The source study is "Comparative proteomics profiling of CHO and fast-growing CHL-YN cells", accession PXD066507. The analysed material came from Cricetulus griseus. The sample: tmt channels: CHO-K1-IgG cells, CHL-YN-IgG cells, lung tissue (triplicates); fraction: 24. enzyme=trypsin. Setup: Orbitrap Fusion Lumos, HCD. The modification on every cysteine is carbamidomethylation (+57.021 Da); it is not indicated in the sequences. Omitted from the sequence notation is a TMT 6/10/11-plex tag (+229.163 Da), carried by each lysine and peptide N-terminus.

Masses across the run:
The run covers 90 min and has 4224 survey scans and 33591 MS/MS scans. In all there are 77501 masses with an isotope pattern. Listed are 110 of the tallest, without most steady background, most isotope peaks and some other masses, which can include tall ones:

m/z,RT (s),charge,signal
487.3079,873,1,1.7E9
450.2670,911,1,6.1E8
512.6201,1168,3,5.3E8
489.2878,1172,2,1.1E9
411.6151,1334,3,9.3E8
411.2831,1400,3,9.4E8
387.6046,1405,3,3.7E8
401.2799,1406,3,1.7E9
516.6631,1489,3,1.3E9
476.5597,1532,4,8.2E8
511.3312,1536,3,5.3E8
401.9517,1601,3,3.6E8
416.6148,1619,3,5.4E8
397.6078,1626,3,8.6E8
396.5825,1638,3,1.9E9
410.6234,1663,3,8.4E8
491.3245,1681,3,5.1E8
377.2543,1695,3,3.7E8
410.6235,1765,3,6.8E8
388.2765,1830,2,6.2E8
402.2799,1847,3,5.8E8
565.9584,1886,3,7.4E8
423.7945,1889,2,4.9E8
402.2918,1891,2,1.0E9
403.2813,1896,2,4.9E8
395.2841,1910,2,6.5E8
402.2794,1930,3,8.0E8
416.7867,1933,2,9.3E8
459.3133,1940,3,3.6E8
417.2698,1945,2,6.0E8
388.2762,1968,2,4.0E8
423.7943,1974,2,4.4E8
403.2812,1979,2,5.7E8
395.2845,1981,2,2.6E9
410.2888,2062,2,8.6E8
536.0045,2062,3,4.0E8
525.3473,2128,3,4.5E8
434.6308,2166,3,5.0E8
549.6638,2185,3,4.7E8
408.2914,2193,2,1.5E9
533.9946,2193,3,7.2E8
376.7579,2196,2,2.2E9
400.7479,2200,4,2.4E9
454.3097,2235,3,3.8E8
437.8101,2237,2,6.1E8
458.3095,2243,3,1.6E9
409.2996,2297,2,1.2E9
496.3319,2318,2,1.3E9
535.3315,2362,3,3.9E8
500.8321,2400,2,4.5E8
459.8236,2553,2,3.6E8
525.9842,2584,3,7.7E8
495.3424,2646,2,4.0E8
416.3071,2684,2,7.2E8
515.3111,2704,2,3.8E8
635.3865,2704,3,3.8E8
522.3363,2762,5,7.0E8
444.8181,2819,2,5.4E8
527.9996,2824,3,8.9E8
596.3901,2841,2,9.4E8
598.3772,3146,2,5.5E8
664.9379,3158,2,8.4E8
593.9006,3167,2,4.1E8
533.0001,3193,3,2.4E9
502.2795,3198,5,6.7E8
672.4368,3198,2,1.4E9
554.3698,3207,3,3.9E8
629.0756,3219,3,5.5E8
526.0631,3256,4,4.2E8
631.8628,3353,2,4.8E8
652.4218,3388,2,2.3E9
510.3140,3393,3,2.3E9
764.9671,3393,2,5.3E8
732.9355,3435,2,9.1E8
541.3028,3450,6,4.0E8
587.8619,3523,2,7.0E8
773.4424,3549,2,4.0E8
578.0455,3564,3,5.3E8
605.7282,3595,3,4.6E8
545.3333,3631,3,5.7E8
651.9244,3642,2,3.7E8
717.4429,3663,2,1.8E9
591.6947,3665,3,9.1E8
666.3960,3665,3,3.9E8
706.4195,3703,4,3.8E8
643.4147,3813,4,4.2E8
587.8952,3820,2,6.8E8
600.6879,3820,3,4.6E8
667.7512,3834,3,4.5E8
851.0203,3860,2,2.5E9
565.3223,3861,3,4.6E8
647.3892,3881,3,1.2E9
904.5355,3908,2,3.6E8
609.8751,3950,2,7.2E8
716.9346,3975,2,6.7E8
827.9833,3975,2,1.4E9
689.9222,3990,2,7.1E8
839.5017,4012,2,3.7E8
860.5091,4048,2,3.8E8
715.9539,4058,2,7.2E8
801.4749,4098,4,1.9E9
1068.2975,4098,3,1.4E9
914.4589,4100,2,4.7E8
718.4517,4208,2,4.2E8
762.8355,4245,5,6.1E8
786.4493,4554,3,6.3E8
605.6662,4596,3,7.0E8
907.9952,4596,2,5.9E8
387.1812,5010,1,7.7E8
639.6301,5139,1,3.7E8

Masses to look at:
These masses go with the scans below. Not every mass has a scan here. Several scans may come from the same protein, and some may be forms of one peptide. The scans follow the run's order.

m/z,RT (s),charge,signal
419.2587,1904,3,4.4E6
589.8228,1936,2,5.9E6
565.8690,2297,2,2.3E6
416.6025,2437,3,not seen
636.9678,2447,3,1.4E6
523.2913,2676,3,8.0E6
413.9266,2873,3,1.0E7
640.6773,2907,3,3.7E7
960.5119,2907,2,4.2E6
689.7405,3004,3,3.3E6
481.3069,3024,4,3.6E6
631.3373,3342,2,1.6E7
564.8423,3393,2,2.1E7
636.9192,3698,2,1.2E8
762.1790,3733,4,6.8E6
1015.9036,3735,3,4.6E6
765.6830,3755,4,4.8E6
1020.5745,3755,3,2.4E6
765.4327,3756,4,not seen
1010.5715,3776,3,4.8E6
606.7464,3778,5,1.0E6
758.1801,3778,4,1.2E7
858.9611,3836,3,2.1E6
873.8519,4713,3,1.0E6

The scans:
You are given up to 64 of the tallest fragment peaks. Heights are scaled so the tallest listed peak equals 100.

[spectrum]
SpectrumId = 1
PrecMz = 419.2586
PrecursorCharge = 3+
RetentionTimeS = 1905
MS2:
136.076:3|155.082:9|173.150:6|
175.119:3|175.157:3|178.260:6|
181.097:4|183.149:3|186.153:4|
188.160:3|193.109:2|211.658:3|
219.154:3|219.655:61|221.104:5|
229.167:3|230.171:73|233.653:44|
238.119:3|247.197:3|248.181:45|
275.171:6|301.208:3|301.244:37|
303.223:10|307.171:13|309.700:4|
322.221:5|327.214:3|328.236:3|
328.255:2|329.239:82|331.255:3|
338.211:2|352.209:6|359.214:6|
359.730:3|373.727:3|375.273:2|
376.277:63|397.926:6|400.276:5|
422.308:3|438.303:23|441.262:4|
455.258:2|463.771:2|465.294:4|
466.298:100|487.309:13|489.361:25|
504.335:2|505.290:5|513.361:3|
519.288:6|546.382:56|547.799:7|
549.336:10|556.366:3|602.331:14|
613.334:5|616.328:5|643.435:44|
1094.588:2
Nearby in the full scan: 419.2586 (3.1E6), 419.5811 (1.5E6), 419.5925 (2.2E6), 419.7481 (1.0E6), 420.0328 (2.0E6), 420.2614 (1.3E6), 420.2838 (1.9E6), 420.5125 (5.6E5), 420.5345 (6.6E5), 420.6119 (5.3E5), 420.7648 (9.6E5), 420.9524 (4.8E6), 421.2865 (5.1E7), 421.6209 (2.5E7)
Best candidate: VHM[+15.9949]PGLK (0.99)
Marked peaks: y1 = 376.277, y2 = 489.361, y3 = 546.382, y4 = 643.435, y4^2+ = 322.221, b1 = 329.239, b2 = 466.298, b2^2+ = 233.653, b3 = 613.334, b3^2+ = 307.171, b3-CH4SO = 549.336, a1 = 301.244, a2 = 438.303, prec-CH4SO^3+ = 397.926, int. PG = 155.082, intact tag = 230.171

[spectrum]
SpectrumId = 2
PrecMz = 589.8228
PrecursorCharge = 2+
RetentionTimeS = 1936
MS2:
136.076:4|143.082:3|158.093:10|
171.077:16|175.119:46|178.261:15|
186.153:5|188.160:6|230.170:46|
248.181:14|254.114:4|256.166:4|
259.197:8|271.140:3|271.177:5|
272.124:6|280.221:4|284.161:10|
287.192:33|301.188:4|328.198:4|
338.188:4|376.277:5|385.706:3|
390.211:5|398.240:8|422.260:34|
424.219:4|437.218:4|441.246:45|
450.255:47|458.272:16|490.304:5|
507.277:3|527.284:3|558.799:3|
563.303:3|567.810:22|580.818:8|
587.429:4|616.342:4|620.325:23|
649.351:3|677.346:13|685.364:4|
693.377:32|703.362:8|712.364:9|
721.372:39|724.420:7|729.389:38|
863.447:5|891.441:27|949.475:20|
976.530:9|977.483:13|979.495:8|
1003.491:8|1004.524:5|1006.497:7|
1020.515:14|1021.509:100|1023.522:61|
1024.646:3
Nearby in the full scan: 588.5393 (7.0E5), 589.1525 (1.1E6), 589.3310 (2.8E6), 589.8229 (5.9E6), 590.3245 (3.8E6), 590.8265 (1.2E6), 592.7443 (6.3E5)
Best candidate: GYP[+15.9949]GTP[+15.9949]GLR (0.75)
Marked peaks: y1 = 175.119, y4 = 458.272, y6 = 616.342, y7 = 729.389, b1 = 287.192, b2 = 450.255, b3 = 563.303, b4 = 620.325, b5 = 721.372, b7 = 891.441, b8 = 1004.524, y1-NH3 = 158.093, y2-NH3 = 271.177, y3-NH3 = 328.198, y4-NH3 = 441.246, y7-NH3 = 712.364, b5-H2O = 703.362, a1 = 259.197, a2 = 422.260, a5 = 693.377, a7 = 863.447, a8 = 976.530, prec-H2O^2+ = 580.818, int. P[+15.9949]G-CO = 143.082, int. P[+15.9949]G = 171.077, int. P[+15.9949]GT-H2O = 254.114, int. P[+15.9949]GT = 272.124, int. P[+15.9949]GL = 284.161, Y immonium = 136.076, intact tag = 230.170

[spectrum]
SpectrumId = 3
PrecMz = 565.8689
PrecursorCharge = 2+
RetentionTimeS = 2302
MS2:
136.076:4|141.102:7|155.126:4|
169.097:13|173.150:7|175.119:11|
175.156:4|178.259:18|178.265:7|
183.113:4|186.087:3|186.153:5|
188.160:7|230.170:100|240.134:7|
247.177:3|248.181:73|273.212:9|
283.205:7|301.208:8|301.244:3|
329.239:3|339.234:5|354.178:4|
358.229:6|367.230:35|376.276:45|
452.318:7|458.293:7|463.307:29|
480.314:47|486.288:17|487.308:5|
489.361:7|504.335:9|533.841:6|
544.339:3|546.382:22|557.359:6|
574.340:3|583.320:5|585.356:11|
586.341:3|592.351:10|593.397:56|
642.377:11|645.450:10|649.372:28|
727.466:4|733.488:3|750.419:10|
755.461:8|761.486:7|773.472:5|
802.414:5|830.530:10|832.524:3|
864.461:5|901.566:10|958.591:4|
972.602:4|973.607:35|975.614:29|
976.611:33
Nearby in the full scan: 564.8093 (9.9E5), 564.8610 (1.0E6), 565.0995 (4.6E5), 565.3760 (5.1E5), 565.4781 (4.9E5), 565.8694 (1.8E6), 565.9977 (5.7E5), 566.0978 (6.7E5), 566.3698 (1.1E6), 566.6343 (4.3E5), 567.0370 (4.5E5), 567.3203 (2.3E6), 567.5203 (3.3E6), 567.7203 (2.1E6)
Best candidate: AGQVGLK (0.99)
Marked peaks: y1 = 376.276, y2 = 489.361, y3 = 546.382, y4 = 645.450, y6 = 830.530, b1 = 301.208, b2 = 358.229, b3 = 486.288, b4 = 585.356, b5 = 642.377, b6 = 755.461, a1 = 273.212, a3 = 458.293, a6 = 727.466, prec-NH3^2+ = 557.359, intact tag = 230.170
Likely interfering peptide: HLIPAANTGESK (3+), giving y2 = 463.307, b2 = 480.314, y3 = 592.351, b3 = 593.397, y4 = 649.372, y5 = 750.419, b5 = 761.486, b6 = 832.524, y6 = 864.461

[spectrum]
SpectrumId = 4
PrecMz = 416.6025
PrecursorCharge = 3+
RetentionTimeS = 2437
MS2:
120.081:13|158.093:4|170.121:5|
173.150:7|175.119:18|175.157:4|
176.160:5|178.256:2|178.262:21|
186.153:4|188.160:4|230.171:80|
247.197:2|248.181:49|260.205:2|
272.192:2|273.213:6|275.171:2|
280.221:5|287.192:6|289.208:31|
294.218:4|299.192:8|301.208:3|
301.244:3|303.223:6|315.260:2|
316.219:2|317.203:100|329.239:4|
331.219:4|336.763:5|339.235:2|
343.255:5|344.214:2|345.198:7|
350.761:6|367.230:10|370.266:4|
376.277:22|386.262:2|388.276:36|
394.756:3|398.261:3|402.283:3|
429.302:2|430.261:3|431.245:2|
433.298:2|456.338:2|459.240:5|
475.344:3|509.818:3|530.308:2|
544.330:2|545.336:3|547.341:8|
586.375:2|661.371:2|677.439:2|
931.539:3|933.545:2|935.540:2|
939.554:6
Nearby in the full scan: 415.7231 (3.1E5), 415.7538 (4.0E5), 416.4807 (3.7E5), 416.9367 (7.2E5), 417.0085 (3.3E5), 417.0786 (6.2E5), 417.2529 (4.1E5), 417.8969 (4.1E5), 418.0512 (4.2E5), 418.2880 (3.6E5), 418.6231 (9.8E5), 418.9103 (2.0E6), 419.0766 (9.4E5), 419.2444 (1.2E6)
Best candidate: not identified

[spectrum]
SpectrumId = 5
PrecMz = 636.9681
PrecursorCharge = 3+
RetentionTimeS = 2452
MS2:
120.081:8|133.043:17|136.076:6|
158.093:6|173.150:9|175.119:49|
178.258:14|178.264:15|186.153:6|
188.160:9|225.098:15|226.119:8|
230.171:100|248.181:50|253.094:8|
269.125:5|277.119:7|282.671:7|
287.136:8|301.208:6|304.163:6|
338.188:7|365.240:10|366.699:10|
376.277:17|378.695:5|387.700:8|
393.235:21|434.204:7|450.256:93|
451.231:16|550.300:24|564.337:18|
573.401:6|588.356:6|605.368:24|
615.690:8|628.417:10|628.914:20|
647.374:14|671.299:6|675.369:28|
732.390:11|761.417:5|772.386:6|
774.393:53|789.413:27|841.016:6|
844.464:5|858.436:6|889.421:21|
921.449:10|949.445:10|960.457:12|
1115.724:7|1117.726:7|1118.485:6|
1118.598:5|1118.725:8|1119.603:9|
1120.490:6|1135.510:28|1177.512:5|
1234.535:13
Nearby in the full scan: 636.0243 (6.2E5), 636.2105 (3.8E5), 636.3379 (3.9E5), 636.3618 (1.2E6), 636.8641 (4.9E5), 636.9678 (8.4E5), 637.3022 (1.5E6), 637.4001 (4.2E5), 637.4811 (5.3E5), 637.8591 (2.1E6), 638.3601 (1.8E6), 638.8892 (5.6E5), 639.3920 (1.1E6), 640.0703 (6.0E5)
Best candidate: YGPQGGCADHSVFER (0.99)
Marked peaks: y1 = 175.119, y2 = 304.163, y3 = 451.231, y3^2+ = 226.119, y4 = 550.300, y6 = 774.393, y6^2+ = 387.700, y7 = 889.421, y8 = 960.457, y9 = 1120.490, y10 = 1177.512, y11 = 1234.535, b1 = 393.235, b2 = 450.256, b4 = 675.369, b5 = 732.390, b6 = 789.413, b7 = 949.445, b9 = 1135.510, y1-NH3 = 158.093, y2-NH3 = 287.136, y3-NH3 = 434.204, y6-H2O^2+ = 378.695, b6-NH3 = 772.386, b9-NH3 = 1118.485, b11-H2O^2+ = 671.299, a1 = 365.240, a4 = 647.374, a6 = 761.417, a7 = 921.449, int. HS = 225.098, int. DH = 253.094, int. FE = 277.119, F immonium = 120.081, C(cam) immonium = 133.043, Y immonium = 136.076, intact tag = 230.171

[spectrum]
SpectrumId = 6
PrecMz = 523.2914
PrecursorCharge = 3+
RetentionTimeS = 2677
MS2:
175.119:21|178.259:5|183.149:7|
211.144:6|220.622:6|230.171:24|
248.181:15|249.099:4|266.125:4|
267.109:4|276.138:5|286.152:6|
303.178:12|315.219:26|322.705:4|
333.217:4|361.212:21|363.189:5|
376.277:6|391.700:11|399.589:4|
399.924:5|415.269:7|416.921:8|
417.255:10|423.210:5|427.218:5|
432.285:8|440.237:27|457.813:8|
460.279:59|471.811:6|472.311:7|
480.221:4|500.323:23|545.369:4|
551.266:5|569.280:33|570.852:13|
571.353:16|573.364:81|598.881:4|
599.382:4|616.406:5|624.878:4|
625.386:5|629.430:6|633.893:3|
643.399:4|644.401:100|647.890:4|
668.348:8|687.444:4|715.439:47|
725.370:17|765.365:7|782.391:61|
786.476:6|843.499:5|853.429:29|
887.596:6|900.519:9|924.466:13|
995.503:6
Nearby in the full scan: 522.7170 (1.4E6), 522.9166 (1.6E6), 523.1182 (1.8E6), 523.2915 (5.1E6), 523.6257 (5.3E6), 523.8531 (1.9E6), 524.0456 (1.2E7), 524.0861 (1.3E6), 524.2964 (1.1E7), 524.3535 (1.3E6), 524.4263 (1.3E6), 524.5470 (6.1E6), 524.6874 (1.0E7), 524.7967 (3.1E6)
Best candidate: MVLAAAGGVEHQR (0.99)
Marked peaks: y1 = 175.119, y2 = 303.178, y3 = 440.237, y3^2+ = 220.622, y4 = 569.280, y5 = 668.348, y6 = 725.370, y6^2+ = 363.189, y7 = 782.391, y7^2+ = 391.700, y8 = 853.429, y8^2+ = 427.218, y9 = 924.466, y10 = 995.503, b1 = 361.212, b2 = 460.279, b3 = 573.364, b4 = 644.401, b5 = 715.439, b6 = 786.476, b7 = 843.499, b8 = 900.519, y2-NH3 = 286.152, y3-NH3 = 423.210, y4-H2O = 551.266, y4-H2O^2+ = 276.138, y7-NH3 = 765.365, a1 = 333.217, a2 = 432.285, a3 = 545.369, a4 = 616.406, a5 = 687.444, int. EH-H2O = 249.099, int. HQ = 266.125, int. EH = 267.109, intact tag = 230.171

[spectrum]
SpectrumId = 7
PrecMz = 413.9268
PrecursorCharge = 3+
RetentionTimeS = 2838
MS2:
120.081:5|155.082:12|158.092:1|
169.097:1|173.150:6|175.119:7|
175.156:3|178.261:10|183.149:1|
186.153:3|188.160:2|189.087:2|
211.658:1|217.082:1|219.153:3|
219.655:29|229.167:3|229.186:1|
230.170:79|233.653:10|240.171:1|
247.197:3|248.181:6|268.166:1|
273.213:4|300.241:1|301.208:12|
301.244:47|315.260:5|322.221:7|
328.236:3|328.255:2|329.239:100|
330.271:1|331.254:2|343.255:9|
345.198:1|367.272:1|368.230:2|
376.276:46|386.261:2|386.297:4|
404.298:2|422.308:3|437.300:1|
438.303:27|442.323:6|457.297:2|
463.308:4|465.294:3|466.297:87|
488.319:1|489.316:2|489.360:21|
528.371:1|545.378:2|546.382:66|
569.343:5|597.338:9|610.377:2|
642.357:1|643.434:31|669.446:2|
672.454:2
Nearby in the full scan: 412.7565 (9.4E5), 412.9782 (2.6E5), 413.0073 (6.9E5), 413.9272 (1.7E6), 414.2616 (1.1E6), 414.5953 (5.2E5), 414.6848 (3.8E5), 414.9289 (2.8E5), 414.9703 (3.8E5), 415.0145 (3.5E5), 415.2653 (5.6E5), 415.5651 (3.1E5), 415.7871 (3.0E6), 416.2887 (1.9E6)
Against scan 1, this peptide measures about 16.00 Da lighter. Shared peaks include that scan's b1, b2, b2^2+, y1, y2, y3, y4 and y4^2+. Moved by the same mass: scan 1's b3 to 597.338.
Best candidate: VHMPGLK (0.99)
Marked peaks: y1 = 376.276, y2 = 489.360, y3 = 546.382, y4 = 643.434, y4^2+ = 322.221, b1 = 329.239, b2 = 466.297, b2^2+ = 233.653, b3 = 597.338, y3-H2O = 528.371, a1 = 301.244, a2 = 438.303, a3 = 569.343, int. PG = 155.082, int. PGL = 268.166, intact tag = 230.170

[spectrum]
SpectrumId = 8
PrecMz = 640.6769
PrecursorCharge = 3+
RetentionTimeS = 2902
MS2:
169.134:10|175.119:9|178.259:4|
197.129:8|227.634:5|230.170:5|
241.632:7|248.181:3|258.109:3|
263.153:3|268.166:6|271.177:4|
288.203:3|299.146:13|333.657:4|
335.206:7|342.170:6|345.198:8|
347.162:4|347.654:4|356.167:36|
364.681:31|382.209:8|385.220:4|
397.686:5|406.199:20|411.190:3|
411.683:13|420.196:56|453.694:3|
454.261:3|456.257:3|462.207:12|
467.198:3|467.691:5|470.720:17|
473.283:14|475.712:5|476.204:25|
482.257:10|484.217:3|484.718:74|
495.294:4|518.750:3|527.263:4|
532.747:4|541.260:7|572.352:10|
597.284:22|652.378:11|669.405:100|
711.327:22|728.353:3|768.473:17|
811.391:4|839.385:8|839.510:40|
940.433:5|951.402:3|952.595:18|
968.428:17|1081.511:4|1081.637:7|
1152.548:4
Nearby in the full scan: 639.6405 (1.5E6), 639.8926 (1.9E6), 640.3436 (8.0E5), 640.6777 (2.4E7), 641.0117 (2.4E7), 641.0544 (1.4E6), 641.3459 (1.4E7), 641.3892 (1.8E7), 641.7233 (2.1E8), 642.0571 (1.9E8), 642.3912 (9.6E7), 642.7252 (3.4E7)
Best candidate: DHDNQEIAVPVANLR (0.99)
Marked peaks: y1 = 175.119, y2 = 288.203, y4 = 473.283, y5 = 572.352, y6 = 669.405, y6^2+ = 335.206, y7 = 768.473, y8 = 839.510, y9 = 952.595, y10 = 1081.637, b1 = 345.198, b2 = 482.257, b2^2+ = 241.632, b3 = 597.284, b3^2+ = 299.146, b4 = 711.327, b4^2+ = 356.167, b5 = 839.385, b5^2+ = 420.196, b6 = 968.428, b6^2+ = 484.718, b7 = 1081.511, b7^2+ = 541.260, b8 = 1152.548, y2-NH3 = 271.177, y3-NH3 = 385.220, y4-NH3 = 456.257, y6-NH3 = 652.378, b4-H2O^2+ = 347.162, b4-NH3^2+ = 347.654, b5-H2O^2+ = 411.190, b5-NH3^2+ = 411.683, b6-NH3 = 951.402, b6-H2O^2+ = 475.712, b6-NH3^2+ = 476.204, b7-NH3^2+ = 532.747, a2 = 454.261, a5 = 811.391, a6 = 940.433, int. VP-CO = 169.134, int. VP = 197.129, int. QE = 258.109, int. AVP = 268.166, int. PVAN = 382.209, int. PVANL = 495.294, intact tag = 230.170

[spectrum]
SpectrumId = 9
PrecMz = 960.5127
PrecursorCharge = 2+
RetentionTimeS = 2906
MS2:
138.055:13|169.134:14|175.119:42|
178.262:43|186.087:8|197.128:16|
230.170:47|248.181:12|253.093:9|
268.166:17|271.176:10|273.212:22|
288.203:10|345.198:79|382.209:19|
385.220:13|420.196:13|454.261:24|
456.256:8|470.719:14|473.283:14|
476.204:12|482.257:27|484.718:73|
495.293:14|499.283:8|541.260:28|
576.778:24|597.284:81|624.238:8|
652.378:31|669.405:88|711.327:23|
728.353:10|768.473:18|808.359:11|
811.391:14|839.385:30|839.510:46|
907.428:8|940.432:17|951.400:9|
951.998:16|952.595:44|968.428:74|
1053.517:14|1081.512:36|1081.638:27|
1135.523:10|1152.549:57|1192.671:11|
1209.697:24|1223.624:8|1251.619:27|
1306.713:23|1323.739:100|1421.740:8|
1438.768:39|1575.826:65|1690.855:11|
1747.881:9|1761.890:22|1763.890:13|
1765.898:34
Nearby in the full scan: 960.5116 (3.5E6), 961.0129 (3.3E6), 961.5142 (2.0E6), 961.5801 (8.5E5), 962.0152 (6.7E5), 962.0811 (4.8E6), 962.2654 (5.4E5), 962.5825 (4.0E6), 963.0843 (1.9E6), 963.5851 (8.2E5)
Same neutral mass as scan 8, at another charge and at about the same time. The peaks in common include that scan's y1, y2, y4, y6, y7, y8, y9 and y10.
Best candidate: DHDNQEIAVPVANLR (0.99)
Marked peaks: y1 = 175.119, y2 = 288.203, y4 = 473.283, y6 = 669.405, y7 = 768.473, y8 = 839.510, y9 = 952.595, y10 = 1081.638, y11 = 1209.697, y12 = 1323.739, y13 = 1438.768, y14 = 1575.826, b1 = 345.198, b2 = 482.257, b3 = 597.284, b4 = 711.327, b5 = 839.385, b6 = 968.428, b7 = 1081.512, b7^2+ = 541.260, b8 = 1152.549, b8^2+ = 576.778, b9 = 1251.619, y2-NH3 = 271.176, y3-NH3 = 385.220, y4-NH3 = 456.256, y6-NH3 = 652.378, y11-NH3 = 1192.671, y12-NH3 = 1306.713, y13-NH3 = 1421.740, b6-NH3 = 951.400, b8-NH3 = 1135.523, a2 = 454.261, a5 = 811.391, a6 = 940.432, a7 = 1053.517, a9 = 1223.624, prec-NH3^2+ = 951.998, int. VP-CO = 169.134, int. AN = 186.087, int. VP = 197.128, int. HD = 253.093, int. AVP = 268.166, int. PVAN = 382.209, int. PVANL = 495.293, intact tag = 230.170

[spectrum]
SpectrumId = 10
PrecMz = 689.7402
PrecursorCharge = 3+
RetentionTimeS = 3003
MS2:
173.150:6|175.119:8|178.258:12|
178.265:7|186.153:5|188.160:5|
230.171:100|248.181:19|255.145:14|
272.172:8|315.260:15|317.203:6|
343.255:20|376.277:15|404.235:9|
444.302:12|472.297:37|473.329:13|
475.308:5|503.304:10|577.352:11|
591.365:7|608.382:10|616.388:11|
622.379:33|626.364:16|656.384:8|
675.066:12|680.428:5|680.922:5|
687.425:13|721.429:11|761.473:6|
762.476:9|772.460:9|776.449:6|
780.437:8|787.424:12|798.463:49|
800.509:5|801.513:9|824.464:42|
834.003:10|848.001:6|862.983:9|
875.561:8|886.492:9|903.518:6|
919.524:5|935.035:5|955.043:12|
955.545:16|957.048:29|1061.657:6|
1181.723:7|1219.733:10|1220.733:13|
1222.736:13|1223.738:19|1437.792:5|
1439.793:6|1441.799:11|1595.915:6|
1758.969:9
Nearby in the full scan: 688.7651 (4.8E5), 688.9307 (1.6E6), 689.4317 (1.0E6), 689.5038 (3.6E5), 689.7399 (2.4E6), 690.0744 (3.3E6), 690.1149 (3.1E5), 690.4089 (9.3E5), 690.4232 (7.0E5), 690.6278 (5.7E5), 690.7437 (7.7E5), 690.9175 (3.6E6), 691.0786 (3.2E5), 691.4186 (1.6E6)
Best candidate: LEPSMVKPTPGVTPR (0.99)
Marked peaks: y1 = 175.119, y2 = 272.172, y6 = 626.364, y8 = 824.464, y9 = 1181.723, y9^2+ = 591.365, y14^2+ = 862.983, b1 = 343.255, b2 = 472.297, b4 = 656.384, b5 = 787.424, b6 = 886.492, b7^2+ = 622.379, b9^2+ = 721.429, b11 = 1595.915, b11^2+ = 798.463, b12^2+ = 848.001, y2-NH3 = 255.145, a1 = 315.260, a2 = 444.302, int. PSMVK = 772.460, intact tag = 230.171
Likely interfering peptide: SSVLAISNK (2+), giving y1 = 376.277, b2 = 404.235, b3 = 503.304, y3 = 577.352, b4 = 616.388, b5 = 687.425, y5 = 761.473, b6 = 800.509

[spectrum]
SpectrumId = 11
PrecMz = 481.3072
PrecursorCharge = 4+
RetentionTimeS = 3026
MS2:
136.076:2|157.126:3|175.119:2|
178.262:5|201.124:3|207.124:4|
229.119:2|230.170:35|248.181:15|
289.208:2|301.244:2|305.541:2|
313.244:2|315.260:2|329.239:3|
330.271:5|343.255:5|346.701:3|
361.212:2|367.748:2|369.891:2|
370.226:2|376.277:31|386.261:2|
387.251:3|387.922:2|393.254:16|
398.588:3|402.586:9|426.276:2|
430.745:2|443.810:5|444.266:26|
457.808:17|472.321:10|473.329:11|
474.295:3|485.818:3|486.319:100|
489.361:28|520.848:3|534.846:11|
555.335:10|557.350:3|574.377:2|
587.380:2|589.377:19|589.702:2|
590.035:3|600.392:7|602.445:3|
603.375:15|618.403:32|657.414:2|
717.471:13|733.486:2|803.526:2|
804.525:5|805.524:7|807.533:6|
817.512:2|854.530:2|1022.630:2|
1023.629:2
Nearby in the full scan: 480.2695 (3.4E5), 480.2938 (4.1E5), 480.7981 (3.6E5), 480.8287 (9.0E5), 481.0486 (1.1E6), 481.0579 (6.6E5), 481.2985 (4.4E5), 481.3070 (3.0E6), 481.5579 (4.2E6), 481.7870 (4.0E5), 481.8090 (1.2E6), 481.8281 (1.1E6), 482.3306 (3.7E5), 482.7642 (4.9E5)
Best candidate: VDLKGPHVELK (0.99)
Marked peaks: y1 = 376.277, y2 = 489.361, y3 = 618.403, y4 = 717.471, y5 = 854.530, b1 = 329.239, b2 = 444.266, b3 = 557.350, b4^2+ = 457.808, b5^2+ = 486.319, b6^2+ = 534.846, b7^2+ = 603.375, b7^3+ = 402.586, y3-H2O = 600.392, a1 = 301.244, int. DL-CO = 201.124, int. DL = 229.119, intact tag = 230.170

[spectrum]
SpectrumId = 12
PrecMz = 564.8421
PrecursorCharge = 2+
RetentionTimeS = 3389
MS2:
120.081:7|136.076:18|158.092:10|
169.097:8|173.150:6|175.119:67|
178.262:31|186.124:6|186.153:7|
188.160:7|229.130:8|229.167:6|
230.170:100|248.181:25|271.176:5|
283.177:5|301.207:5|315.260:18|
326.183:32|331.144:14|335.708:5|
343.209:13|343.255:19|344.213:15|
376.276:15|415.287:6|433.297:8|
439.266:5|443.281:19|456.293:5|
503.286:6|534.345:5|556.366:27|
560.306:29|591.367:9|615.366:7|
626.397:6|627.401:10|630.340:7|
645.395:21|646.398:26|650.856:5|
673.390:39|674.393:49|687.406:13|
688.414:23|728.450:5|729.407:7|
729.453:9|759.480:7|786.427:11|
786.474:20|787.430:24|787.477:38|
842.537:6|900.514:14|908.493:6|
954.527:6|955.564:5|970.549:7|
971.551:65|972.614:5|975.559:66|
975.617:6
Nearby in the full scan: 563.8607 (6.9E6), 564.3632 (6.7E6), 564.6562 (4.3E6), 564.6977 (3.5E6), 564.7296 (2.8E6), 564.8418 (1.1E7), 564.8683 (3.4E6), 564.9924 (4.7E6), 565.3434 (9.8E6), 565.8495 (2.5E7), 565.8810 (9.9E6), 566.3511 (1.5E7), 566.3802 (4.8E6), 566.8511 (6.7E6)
Best candidate: LCGILPAR (0.99)
Marked peaks: y1 = 175.119, y3 = 343.209, y4 = 456.293, y6 = 626.397, y7 = 786.427, b1 = 343.255, b2 = 503.286, b3 = 560.306, b4 = 673.390, b5 = 786.474, y1-NH3 = 158.092, y2-NH3 = 229.130, y3-NH3 = 326.183, y4-NH3 = 439.266, a1 = 315.260, a4 = 645.395, int. CGI = 331.144, intact tag = 230.170

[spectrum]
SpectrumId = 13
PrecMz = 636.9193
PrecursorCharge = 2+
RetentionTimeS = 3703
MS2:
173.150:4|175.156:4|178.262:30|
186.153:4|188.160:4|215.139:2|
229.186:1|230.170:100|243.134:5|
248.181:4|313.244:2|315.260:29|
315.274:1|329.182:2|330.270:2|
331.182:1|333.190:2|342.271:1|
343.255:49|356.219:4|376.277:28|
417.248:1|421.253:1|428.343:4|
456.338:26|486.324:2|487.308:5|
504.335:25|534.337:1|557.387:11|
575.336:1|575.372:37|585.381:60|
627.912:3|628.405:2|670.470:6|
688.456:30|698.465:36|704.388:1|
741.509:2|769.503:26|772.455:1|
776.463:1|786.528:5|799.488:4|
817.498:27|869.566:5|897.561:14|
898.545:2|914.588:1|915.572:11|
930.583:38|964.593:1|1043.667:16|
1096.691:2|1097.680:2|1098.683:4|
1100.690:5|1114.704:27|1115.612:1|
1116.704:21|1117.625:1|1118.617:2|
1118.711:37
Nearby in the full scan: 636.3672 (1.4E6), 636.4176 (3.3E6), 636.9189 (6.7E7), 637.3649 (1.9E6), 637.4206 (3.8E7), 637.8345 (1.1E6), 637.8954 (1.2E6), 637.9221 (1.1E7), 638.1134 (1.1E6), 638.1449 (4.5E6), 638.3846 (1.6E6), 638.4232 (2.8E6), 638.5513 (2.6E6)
Best candidate: LLELAQK (0.99)
Marked peaks: y1 = 376.277, y2 = 504.335, y3 = 575.372, y4 = 688.456, y5 = 817.498, y6 = 930.583, b1 = 343.255, b2 = 456.338, b3 = 585.381, b4 = 698.465, b5 = 769.503, b6 = 897.561, y2-H2O = 486.324, y2-NH3 = 487.308, y5-H2O = 799.488, a1 = 315.260, a2 = 428.343, a3 = 557.387, a4 = 670.470, a5 = 741.509, a6 = 869.566, prec-H2O^2+ = 627.912, prec-NH3^2+ = 628.405, int. LE-CO = 215.139, int. LE = 243.134, int. LEL = 356.219, intact tag = 230.170

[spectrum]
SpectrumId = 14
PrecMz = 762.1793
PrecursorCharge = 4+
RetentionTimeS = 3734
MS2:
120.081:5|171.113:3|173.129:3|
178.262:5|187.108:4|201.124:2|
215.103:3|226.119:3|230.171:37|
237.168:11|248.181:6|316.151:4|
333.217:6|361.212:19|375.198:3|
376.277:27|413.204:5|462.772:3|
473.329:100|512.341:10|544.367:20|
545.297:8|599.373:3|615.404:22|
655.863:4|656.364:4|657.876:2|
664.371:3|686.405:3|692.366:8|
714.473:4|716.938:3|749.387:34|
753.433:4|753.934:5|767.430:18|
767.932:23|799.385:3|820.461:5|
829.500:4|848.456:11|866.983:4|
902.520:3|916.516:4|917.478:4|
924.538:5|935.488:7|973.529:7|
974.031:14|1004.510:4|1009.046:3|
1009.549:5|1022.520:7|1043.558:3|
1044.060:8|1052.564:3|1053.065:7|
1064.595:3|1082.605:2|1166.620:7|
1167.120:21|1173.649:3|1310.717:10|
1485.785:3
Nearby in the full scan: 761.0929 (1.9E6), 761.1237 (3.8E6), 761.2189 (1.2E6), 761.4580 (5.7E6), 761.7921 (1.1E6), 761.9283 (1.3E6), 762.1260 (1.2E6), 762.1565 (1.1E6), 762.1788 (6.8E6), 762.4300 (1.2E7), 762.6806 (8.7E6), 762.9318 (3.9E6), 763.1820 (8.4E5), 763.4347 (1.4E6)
Best candidate: MPSFGVSSPGKPTVDASLDVAAPK (0.99)
Marked peaks: y1 = 376.277, y2 = 473.329, y2^2+ = 237.168, y3 = 544.367, y4 = 615.404, y5 = 714.473, y6 = 829.500, y11^2+ = 657.876, b1 = 361.212, b3 = 545.297, b4 = 692.366, b5 = 749.387, b6 = 848.456, b7 = 935.488, b8 = 1022.520, b11^2+ = 767.430, b15^2+ = 973.529, b16^2+ = 1009.046, b17^2+ = 1052.564, b19^2+ = 1166.620, b7-H2O = 917.478, b8-H2O = 1004.510, b17-H2O^2+ = 1043.558, b17-NH3^2+ = 1044.060, a1 = 333.217, a4 = 664.371, a6 = 820.461, int. VA = 171.113, int. TV-CO = 173.129, int. VS = 187.108, int. TV = 201.124, int. VD = 215.103, int. TVD = 316.151, int. PTVD = 413.204, int. PGK = 512.341, int. SPGK = 599.373, F immonium = 120.081, intact tag = 230.171, b11^2+ isotope = 767.932, b15^2+ isotope = 974.031, b16^2+ isotope = 1009.549, b17^2+ isotope = 1053.065

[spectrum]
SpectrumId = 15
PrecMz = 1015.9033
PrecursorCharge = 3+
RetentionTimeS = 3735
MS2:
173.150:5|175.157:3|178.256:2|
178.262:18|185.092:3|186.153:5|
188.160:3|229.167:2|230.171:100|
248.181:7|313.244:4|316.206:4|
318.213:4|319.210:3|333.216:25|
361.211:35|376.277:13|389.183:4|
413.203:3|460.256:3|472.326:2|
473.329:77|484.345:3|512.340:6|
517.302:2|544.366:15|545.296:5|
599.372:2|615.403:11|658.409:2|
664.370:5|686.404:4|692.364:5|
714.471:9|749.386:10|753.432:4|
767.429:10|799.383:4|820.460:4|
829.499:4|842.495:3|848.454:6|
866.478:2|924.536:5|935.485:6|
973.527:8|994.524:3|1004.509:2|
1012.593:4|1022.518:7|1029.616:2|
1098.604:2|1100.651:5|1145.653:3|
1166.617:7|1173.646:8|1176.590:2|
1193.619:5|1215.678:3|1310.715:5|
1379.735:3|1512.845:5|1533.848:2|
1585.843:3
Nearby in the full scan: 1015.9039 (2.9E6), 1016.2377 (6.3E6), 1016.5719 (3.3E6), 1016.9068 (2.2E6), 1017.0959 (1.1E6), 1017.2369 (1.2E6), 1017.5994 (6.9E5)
The same neutral mass as scan 14, in a different charge state and at about the same time. Recurring here: that scan's b15^2+, b19^2+, y1, y2, y3, y4, y5 and y6.
Best candidate: MPSFGVSSPGKPTVDASLDVAAPK (0.99)
Marked peaks: y1 = 376.277, y2 = 473.329, y3 = 544.366, y4 = 615.403, y5 = 714.471, y6 = 829.499, y8 = 1029.616, y9 = 1100.651, y10 = 1215.678, y13 = 1512.845, y16^2+ = 1012.593, b1 = 361.211, b3 = 545.296, b4 = 692.364, b5 = 749.386, b6 = 848.454, b7 = 935.485, b8 = 1022.518, b10 = 1176.590, b11 = 1533.848, b11^2+ = 767.429, b13^2+ = 866.478, b15^2+ = 973.527, b19^2+ = 1166.617, b8-H2O = 1004.509, a1 = 333.216, a3 = 517.302, a4 = 664.370, a6 = 820.460, a8 = 994.524, int. PS = 185.092, int. PSFG = 389.183, int. PTVD = 413.203, int. PGK = 512.340, int. SPGK = 599.372, intact tag = 230.171

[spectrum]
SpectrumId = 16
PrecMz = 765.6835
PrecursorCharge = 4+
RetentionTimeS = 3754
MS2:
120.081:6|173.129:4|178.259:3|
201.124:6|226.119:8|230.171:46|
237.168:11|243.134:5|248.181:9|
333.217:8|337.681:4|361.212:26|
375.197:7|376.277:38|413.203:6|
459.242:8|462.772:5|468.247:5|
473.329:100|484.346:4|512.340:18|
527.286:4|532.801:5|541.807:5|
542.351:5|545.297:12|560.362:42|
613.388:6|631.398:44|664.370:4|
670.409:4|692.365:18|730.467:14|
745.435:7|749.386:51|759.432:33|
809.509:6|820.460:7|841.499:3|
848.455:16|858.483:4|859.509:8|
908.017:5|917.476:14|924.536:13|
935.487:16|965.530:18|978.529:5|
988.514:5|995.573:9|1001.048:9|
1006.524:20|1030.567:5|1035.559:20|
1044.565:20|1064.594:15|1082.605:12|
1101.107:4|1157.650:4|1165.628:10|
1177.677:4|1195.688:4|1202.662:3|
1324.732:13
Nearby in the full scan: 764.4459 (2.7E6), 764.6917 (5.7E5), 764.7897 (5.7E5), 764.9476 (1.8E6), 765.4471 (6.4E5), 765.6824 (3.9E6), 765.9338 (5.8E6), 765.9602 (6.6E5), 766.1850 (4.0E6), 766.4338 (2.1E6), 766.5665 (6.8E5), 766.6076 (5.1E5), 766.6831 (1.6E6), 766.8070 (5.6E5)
Best candidate: MPSFGVSAPGKPTVDASLEVASPK (0.99)
Marked peaks: y1 = 376.277, y2 = 473.329, y2^2+ = 237.168, y3 = 560.362, y4 = 631.398, y5 = 730.467, y6 = 859.509, b1 = 361.212, b3 = 545.297, b4 = 692.365, b5 = 749.386, b6 = 848.455, b7 = 935.487, b8 = 1006.524, b11^2+ = 759.432, b13^2+ = 858.483, b14^2+ = 908.017, b15^2+ = 965.530, b16^2+ = 1001.048, b17^2+ = 1044.565, b18^2+ = 1101.107, b19^2+ = 1165.628, y3-H2O = 542.351, y4-H2O = 613.388, y6-H2O = 841.499, y11-NH3^2+ = 664.370, b3-H2O = 527.286, b7-H2O = 917.476, b8-H2O = 988.514, b17-H2O^2+ = 1035.559, a1 = 333.217, a6 = 820.460, a8 = 978.529, int. TV-CO = 173.129, int. TV = 201.124, int. APG = 226.119, int. LE = 243.134, int. PTVD = 413.203, int. PGK = 512.340, int. PGKPTV = 809.509, F immonium = 120.081, intact tag = 230.171

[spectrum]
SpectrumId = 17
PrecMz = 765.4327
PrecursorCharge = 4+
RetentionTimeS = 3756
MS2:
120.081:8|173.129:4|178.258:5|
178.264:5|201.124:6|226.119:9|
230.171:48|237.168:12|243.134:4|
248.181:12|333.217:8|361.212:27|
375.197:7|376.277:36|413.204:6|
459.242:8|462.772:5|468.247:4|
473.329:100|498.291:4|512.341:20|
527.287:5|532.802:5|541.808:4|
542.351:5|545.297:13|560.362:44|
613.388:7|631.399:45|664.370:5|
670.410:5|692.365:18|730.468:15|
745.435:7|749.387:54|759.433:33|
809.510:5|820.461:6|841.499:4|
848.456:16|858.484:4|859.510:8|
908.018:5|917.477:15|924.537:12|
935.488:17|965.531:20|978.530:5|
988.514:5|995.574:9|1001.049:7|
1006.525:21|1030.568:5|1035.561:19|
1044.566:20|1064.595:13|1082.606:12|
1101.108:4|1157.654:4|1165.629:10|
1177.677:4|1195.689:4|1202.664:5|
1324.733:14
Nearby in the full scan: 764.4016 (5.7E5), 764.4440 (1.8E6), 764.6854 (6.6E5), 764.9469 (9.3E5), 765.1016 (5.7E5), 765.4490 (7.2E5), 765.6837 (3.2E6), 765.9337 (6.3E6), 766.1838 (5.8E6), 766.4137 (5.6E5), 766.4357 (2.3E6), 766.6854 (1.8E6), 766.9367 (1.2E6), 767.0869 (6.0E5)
Best candidate: MPSFGVSVPGKPTVDASLDVAAPK selected as M+1 (0.90)
Marked peaks: y1 = 376.277, y2 = 473.329, y2^2+ = 237.168, b1 = 361.212, b3 = 545.297, b4 = 692.365, b5 = 749.387, b6 = 848.456, b7 = 935.488, b3-H2O = 527.287, b7-H2O = 917.477, a1 = 333.217, a4 = 664.370, a6 = 820.461, int. PTVD = 413.204, int. PGK = 512.341, int. GKPT = 613.388, int. PGKPTV = 809.510, F immonium = 120.081, intact tag = 230.171

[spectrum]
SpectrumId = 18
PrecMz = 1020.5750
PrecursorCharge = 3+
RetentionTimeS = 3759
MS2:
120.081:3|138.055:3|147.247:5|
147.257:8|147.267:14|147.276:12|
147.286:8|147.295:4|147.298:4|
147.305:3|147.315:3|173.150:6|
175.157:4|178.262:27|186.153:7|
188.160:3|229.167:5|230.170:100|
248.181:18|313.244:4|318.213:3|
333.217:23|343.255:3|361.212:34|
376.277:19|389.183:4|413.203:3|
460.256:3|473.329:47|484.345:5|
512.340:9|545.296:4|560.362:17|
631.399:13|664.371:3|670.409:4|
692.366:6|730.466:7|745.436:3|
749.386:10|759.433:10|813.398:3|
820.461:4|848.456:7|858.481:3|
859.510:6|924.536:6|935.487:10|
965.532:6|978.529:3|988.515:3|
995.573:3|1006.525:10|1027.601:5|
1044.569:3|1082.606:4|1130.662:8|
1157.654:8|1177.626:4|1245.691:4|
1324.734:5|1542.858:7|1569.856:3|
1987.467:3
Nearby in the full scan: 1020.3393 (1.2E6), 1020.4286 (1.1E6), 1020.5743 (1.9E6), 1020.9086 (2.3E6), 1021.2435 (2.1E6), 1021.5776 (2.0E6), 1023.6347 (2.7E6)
Same neutral mass as scan 16, at another charge and at about the same time. Recurring here: scan 16's b15^2+, b17^2+, y1, y2, y3, y4, y5 and y6.
Best candidate: MPSFGVSAPGKPTVDASLEVASPK (0.99)
Marked peaks: y1 = 376.277, y2 = 473.329, y3 = 560.362, y4 = 631.399, y5 = 730.466, y6 = 859.510, y9 = 1130.662, y10 = 1245.691, y13 = 1542.858, y16^2+ = 1027.601, b1 = 361.212, b3 = 545.296, b4 = 692.366, b5 = 749.386, b6 = 848.456, b7 = 935.487, b8 = 1006.525, b11^2+ = 759.433, b13^2+ = 858.481, b15^2+ = 965.532, b17^2+ = 1044.569, y11-NH3^2+ = 664.371, b8-H2O = 988.515, a1 = 333.217, a6 = 820.461, a8 = 978.529, int. PSFG = 389.183, int. PTVD = 413.203, int. PGK = 512.340, F immonium = 120.081, intact tag = 230.170

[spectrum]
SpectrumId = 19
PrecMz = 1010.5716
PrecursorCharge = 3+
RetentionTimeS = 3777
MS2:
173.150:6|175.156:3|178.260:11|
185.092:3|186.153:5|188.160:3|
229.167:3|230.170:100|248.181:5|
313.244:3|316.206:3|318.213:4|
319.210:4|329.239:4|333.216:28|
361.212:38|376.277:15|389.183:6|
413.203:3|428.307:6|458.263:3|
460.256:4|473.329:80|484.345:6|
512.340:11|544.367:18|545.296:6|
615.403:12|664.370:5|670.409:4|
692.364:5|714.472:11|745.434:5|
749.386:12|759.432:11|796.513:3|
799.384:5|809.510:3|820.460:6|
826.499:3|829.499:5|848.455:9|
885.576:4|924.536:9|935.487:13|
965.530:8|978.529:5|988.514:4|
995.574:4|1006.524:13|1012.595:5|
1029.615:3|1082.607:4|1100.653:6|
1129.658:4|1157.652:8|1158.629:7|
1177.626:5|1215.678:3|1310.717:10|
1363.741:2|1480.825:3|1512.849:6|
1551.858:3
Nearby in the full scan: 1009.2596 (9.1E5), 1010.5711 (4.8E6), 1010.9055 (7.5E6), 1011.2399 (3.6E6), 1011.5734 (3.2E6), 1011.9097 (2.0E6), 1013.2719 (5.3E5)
Best candidate: MPSFGVSAPGKPTVDASLDVAAPK (0.99)
Marked peaks: y1 = 376.277, y2 = 473.329, y3 = 544.367, y4 = 615.403, y5 = 714.472, y6 = 829.499, y8 = 1029.615, y9 = 1100.653, y10 = 1215.678, y13 = 1512.849, y16^2+ = 1012.595, b1 = 361.212, b2 = 458.263, b3 = 545.296, b4 = 692.364, b5 = 749.386, b6 = 848.455, b7 = 935.487, b8 = 1006.524, b11^2+ = 759.432, b15^2+ = 965.530, b19^2+ = 1158.629, b8-H2O = 988.514, a1 = 333.216, a4 = 664.370, a6 = 820.460, a8 = 978.529, int. PS = 185.092, int. PSFG = 389.183, int. PTVD = 413.203, int. PGK = 512.340, int. PGKPTV = 809.510, intact tag = 230.170

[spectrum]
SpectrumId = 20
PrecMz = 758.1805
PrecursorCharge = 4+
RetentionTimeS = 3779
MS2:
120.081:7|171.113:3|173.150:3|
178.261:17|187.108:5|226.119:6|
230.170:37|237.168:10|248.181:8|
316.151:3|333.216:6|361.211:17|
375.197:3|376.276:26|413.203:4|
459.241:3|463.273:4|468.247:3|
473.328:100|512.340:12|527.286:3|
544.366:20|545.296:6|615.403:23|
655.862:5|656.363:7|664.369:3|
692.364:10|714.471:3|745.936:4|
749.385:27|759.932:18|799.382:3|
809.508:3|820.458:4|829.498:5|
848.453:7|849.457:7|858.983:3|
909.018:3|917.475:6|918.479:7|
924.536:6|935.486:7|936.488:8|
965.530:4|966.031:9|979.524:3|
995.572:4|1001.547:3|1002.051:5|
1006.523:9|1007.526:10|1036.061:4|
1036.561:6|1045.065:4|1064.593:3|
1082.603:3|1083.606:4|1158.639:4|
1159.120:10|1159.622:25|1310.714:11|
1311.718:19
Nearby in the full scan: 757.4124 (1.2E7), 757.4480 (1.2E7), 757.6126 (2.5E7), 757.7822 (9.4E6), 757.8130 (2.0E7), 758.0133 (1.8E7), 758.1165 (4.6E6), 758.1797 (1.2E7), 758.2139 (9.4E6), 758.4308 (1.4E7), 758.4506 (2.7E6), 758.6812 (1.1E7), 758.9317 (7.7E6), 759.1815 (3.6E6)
The same neutral mass as scan 19, in a different charge state and at about the same time. Shared peaks include scan 19's b8, b15^2+, y1, y2, y3, y4, y5 and y6.
Best candidate: MPSFGVSAPGKPTVDASLDVAAPK (0.99)
Marked peaks: y1 = 376.276, y2 = 473.328, y2^2+ = 237.168, y3 = 544.366, y4 = 615.403, y5 = 714.471, y6 = 829.498, b1 = 361.211, b3 = 545.296, b4 = 692.364, b5 = 749.385, b6 = 848.453, b7 = 935.486, b8 = 1006.523, b15^2+ = 965.530, b3-H2O = 527.286, b7-H2O = 917.475, a1 = 333.216, a4 = 664.369, a6 = 820.458, int. VA = 171.113, int. VS = 187.108, int. APG = 226.119, int. TVD = 316.151, int. PTVD = 413.203, int. PGK = 512.340, int. PGKPTV = 809.508, F immonium = 120.081, intact tag = 230.170, b6 isotope = 849.457, b7 isotope = 936.488, b8 isotope = 1007.526

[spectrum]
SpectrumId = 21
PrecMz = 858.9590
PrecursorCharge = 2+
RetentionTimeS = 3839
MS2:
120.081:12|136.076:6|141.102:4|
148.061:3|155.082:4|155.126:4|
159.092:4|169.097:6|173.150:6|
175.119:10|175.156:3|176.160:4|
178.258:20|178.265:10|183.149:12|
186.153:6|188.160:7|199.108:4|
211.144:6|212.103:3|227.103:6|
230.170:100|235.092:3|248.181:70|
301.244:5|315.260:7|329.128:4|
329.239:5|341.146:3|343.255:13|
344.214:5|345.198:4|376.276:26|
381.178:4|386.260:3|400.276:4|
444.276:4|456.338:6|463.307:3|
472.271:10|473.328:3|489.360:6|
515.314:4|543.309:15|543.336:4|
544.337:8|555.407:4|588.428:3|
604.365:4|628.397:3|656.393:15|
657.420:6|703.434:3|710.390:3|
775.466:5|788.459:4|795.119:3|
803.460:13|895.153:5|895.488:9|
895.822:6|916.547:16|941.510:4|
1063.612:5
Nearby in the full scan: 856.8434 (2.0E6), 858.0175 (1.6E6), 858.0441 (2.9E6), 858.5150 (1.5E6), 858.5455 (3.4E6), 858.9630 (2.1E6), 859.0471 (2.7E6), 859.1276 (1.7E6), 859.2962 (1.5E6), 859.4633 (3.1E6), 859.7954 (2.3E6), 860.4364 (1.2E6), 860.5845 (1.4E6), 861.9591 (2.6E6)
Best candidate: no confident match

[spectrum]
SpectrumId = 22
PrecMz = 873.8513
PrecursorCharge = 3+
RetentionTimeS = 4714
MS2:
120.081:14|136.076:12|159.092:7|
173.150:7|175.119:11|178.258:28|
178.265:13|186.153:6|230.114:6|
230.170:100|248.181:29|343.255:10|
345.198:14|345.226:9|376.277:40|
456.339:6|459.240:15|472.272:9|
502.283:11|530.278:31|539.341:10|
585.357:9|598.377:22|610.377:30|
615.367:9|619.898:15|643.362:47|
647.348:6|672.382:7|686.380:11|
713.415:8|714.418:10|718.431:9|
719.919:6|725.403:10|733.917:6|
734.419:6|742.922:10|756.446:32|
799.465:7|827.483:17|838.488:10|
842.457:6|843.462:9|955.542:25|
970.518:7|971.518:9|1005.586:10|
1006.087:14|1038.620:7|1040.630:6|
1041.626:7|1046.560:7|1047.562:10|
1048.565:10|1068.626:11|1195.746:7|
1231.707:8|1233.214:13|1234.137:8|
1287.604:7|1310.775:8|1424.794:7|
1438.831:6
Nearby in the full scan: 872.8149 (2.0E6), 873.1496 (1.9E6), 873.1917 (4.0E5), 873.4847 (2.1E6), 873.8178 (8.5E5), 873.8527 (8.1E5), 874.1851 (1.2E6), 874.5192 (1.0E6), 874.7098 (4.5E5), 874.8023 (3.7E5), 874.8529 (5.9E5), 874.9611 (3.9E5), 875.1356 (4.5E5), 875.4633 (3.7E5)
Best candidate: DNALLAQLIQDKLDAYK (0.99)
Marked peaks: y1 = 376.277, y2 = 539.341, y3 = 610.377, y4 = 725.403, y5 = 838.488, y6 = 1195.746, y6^2+ = 598.377, y7 = 1310.775, y8 = 1438.831, y8^2+ = 719.919, b1 = 345.198, b2 = 459.240, b3 = 530.278, b4 = 643.362, b5 = 756.446, b6 = 827.483, b7 = 955.542, b8 = 1068.626, b11 = 1424.794, b14^2+ = 1005.586, a3 = 502.283, a4 = 615.367, a8 = 1040.630, Y immonium = 136.076, intact tag = 230.170, b14^2+ isotope = 1006.087, a8 isotope = 1041.626

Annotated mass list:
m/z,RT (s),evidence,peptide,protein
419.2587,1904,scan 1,VHM[+15.9949]PGLK,Ahnak2
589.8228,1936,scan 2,GYP[+15.9949]GTP[+15.9949]GLR (uncertain),"Col4a1, if the peptide is right"
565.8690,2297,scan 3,AGQVGLK,Ahnak2
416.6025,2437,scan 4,unknown,-
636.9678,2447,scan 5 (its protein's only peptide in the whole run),YGPQGGCADHSVFER,Adam10 (rests on one peptide)
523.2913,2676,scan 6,MVLAAAGGVEHQR,Solute carrier family 26 member 6-like protein (A0A061I4F6)
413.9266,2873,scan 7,VHMPGLK,Ahnak2
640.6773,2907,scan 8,DHDNQEIAVPVANLR,Npm3
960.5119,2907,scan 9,DHDNQEIAVPVANLR,Npm3
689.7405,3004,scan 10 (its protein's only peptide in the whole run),LEPSMVKPTPGVTPR,Cdca8 (rests on one peptide)
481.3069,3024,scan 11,VDLKGPHVELK,Ahnak2
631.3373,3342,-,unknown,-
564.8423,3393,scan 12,LCGILPAR,Npm3
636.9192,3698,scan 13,LLELAQK,Solute carrier family 26 member 6-like protein (A0A061I4F6)
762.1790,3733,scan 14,MPSFGVSSPGKPTVDASLDVAAPK,Ahnak2
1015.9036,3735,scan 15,MPSFGVSSPGKPTVDASLDVAAPK,Ahnak2
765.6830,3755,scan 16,MPSFGVSAPGKPTVDASLEVASPK,Ahnak2
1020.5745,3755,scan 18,MPSFGVSAPGKPTVDASLEVASPK,Ahnak2
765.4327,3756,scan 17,MPSFGVSVPGKPTVDASLDVAAPK selected as M+1,Ahnak2
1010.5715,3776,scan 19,MPSFGVSAPGKPTVDASLDVAAPK,Ahnak2
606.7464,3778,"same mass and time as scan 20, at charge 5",MPSFGVSAPGKPTVDASLDVAAPK,Ahnak2
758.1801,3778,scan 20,MPSFGVSAPGKPTVDASLDVAAPK,Ahnak2
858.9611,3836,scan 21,unknown,-
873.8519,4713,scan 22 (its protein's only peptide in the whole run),DNALLAQLIQDKLDAYK,Stxbp1 (rests on one peptide)

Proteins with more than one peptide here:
- Scans 1, 3, 7, 11, 14, 15, 16, 17, 18, 19 and 20: 7 peptides of Protein AHNAK2 isoform X2 (Ahnak2, A0A9J7FZR3). These scans cover residues 730-740, 856-862, 971-994, 1060-1066, 1141-1164, 2813-2836 and 3656-3679 of its 6223 residues.
- Scans 6 and 13: 2 peptides of Solute carrier family 26 member 6-like protein (H671_4g13293, A0A061I4F6). These scans cover residues 1081-1100 of its 1332 residues.
- Scans 8, 9 and 12: 2 peptides of Nucleoplasmin-3 (Npm3, A0A8C2M291). These scans cover residues 88-102 and 162-169 of its 175 residues.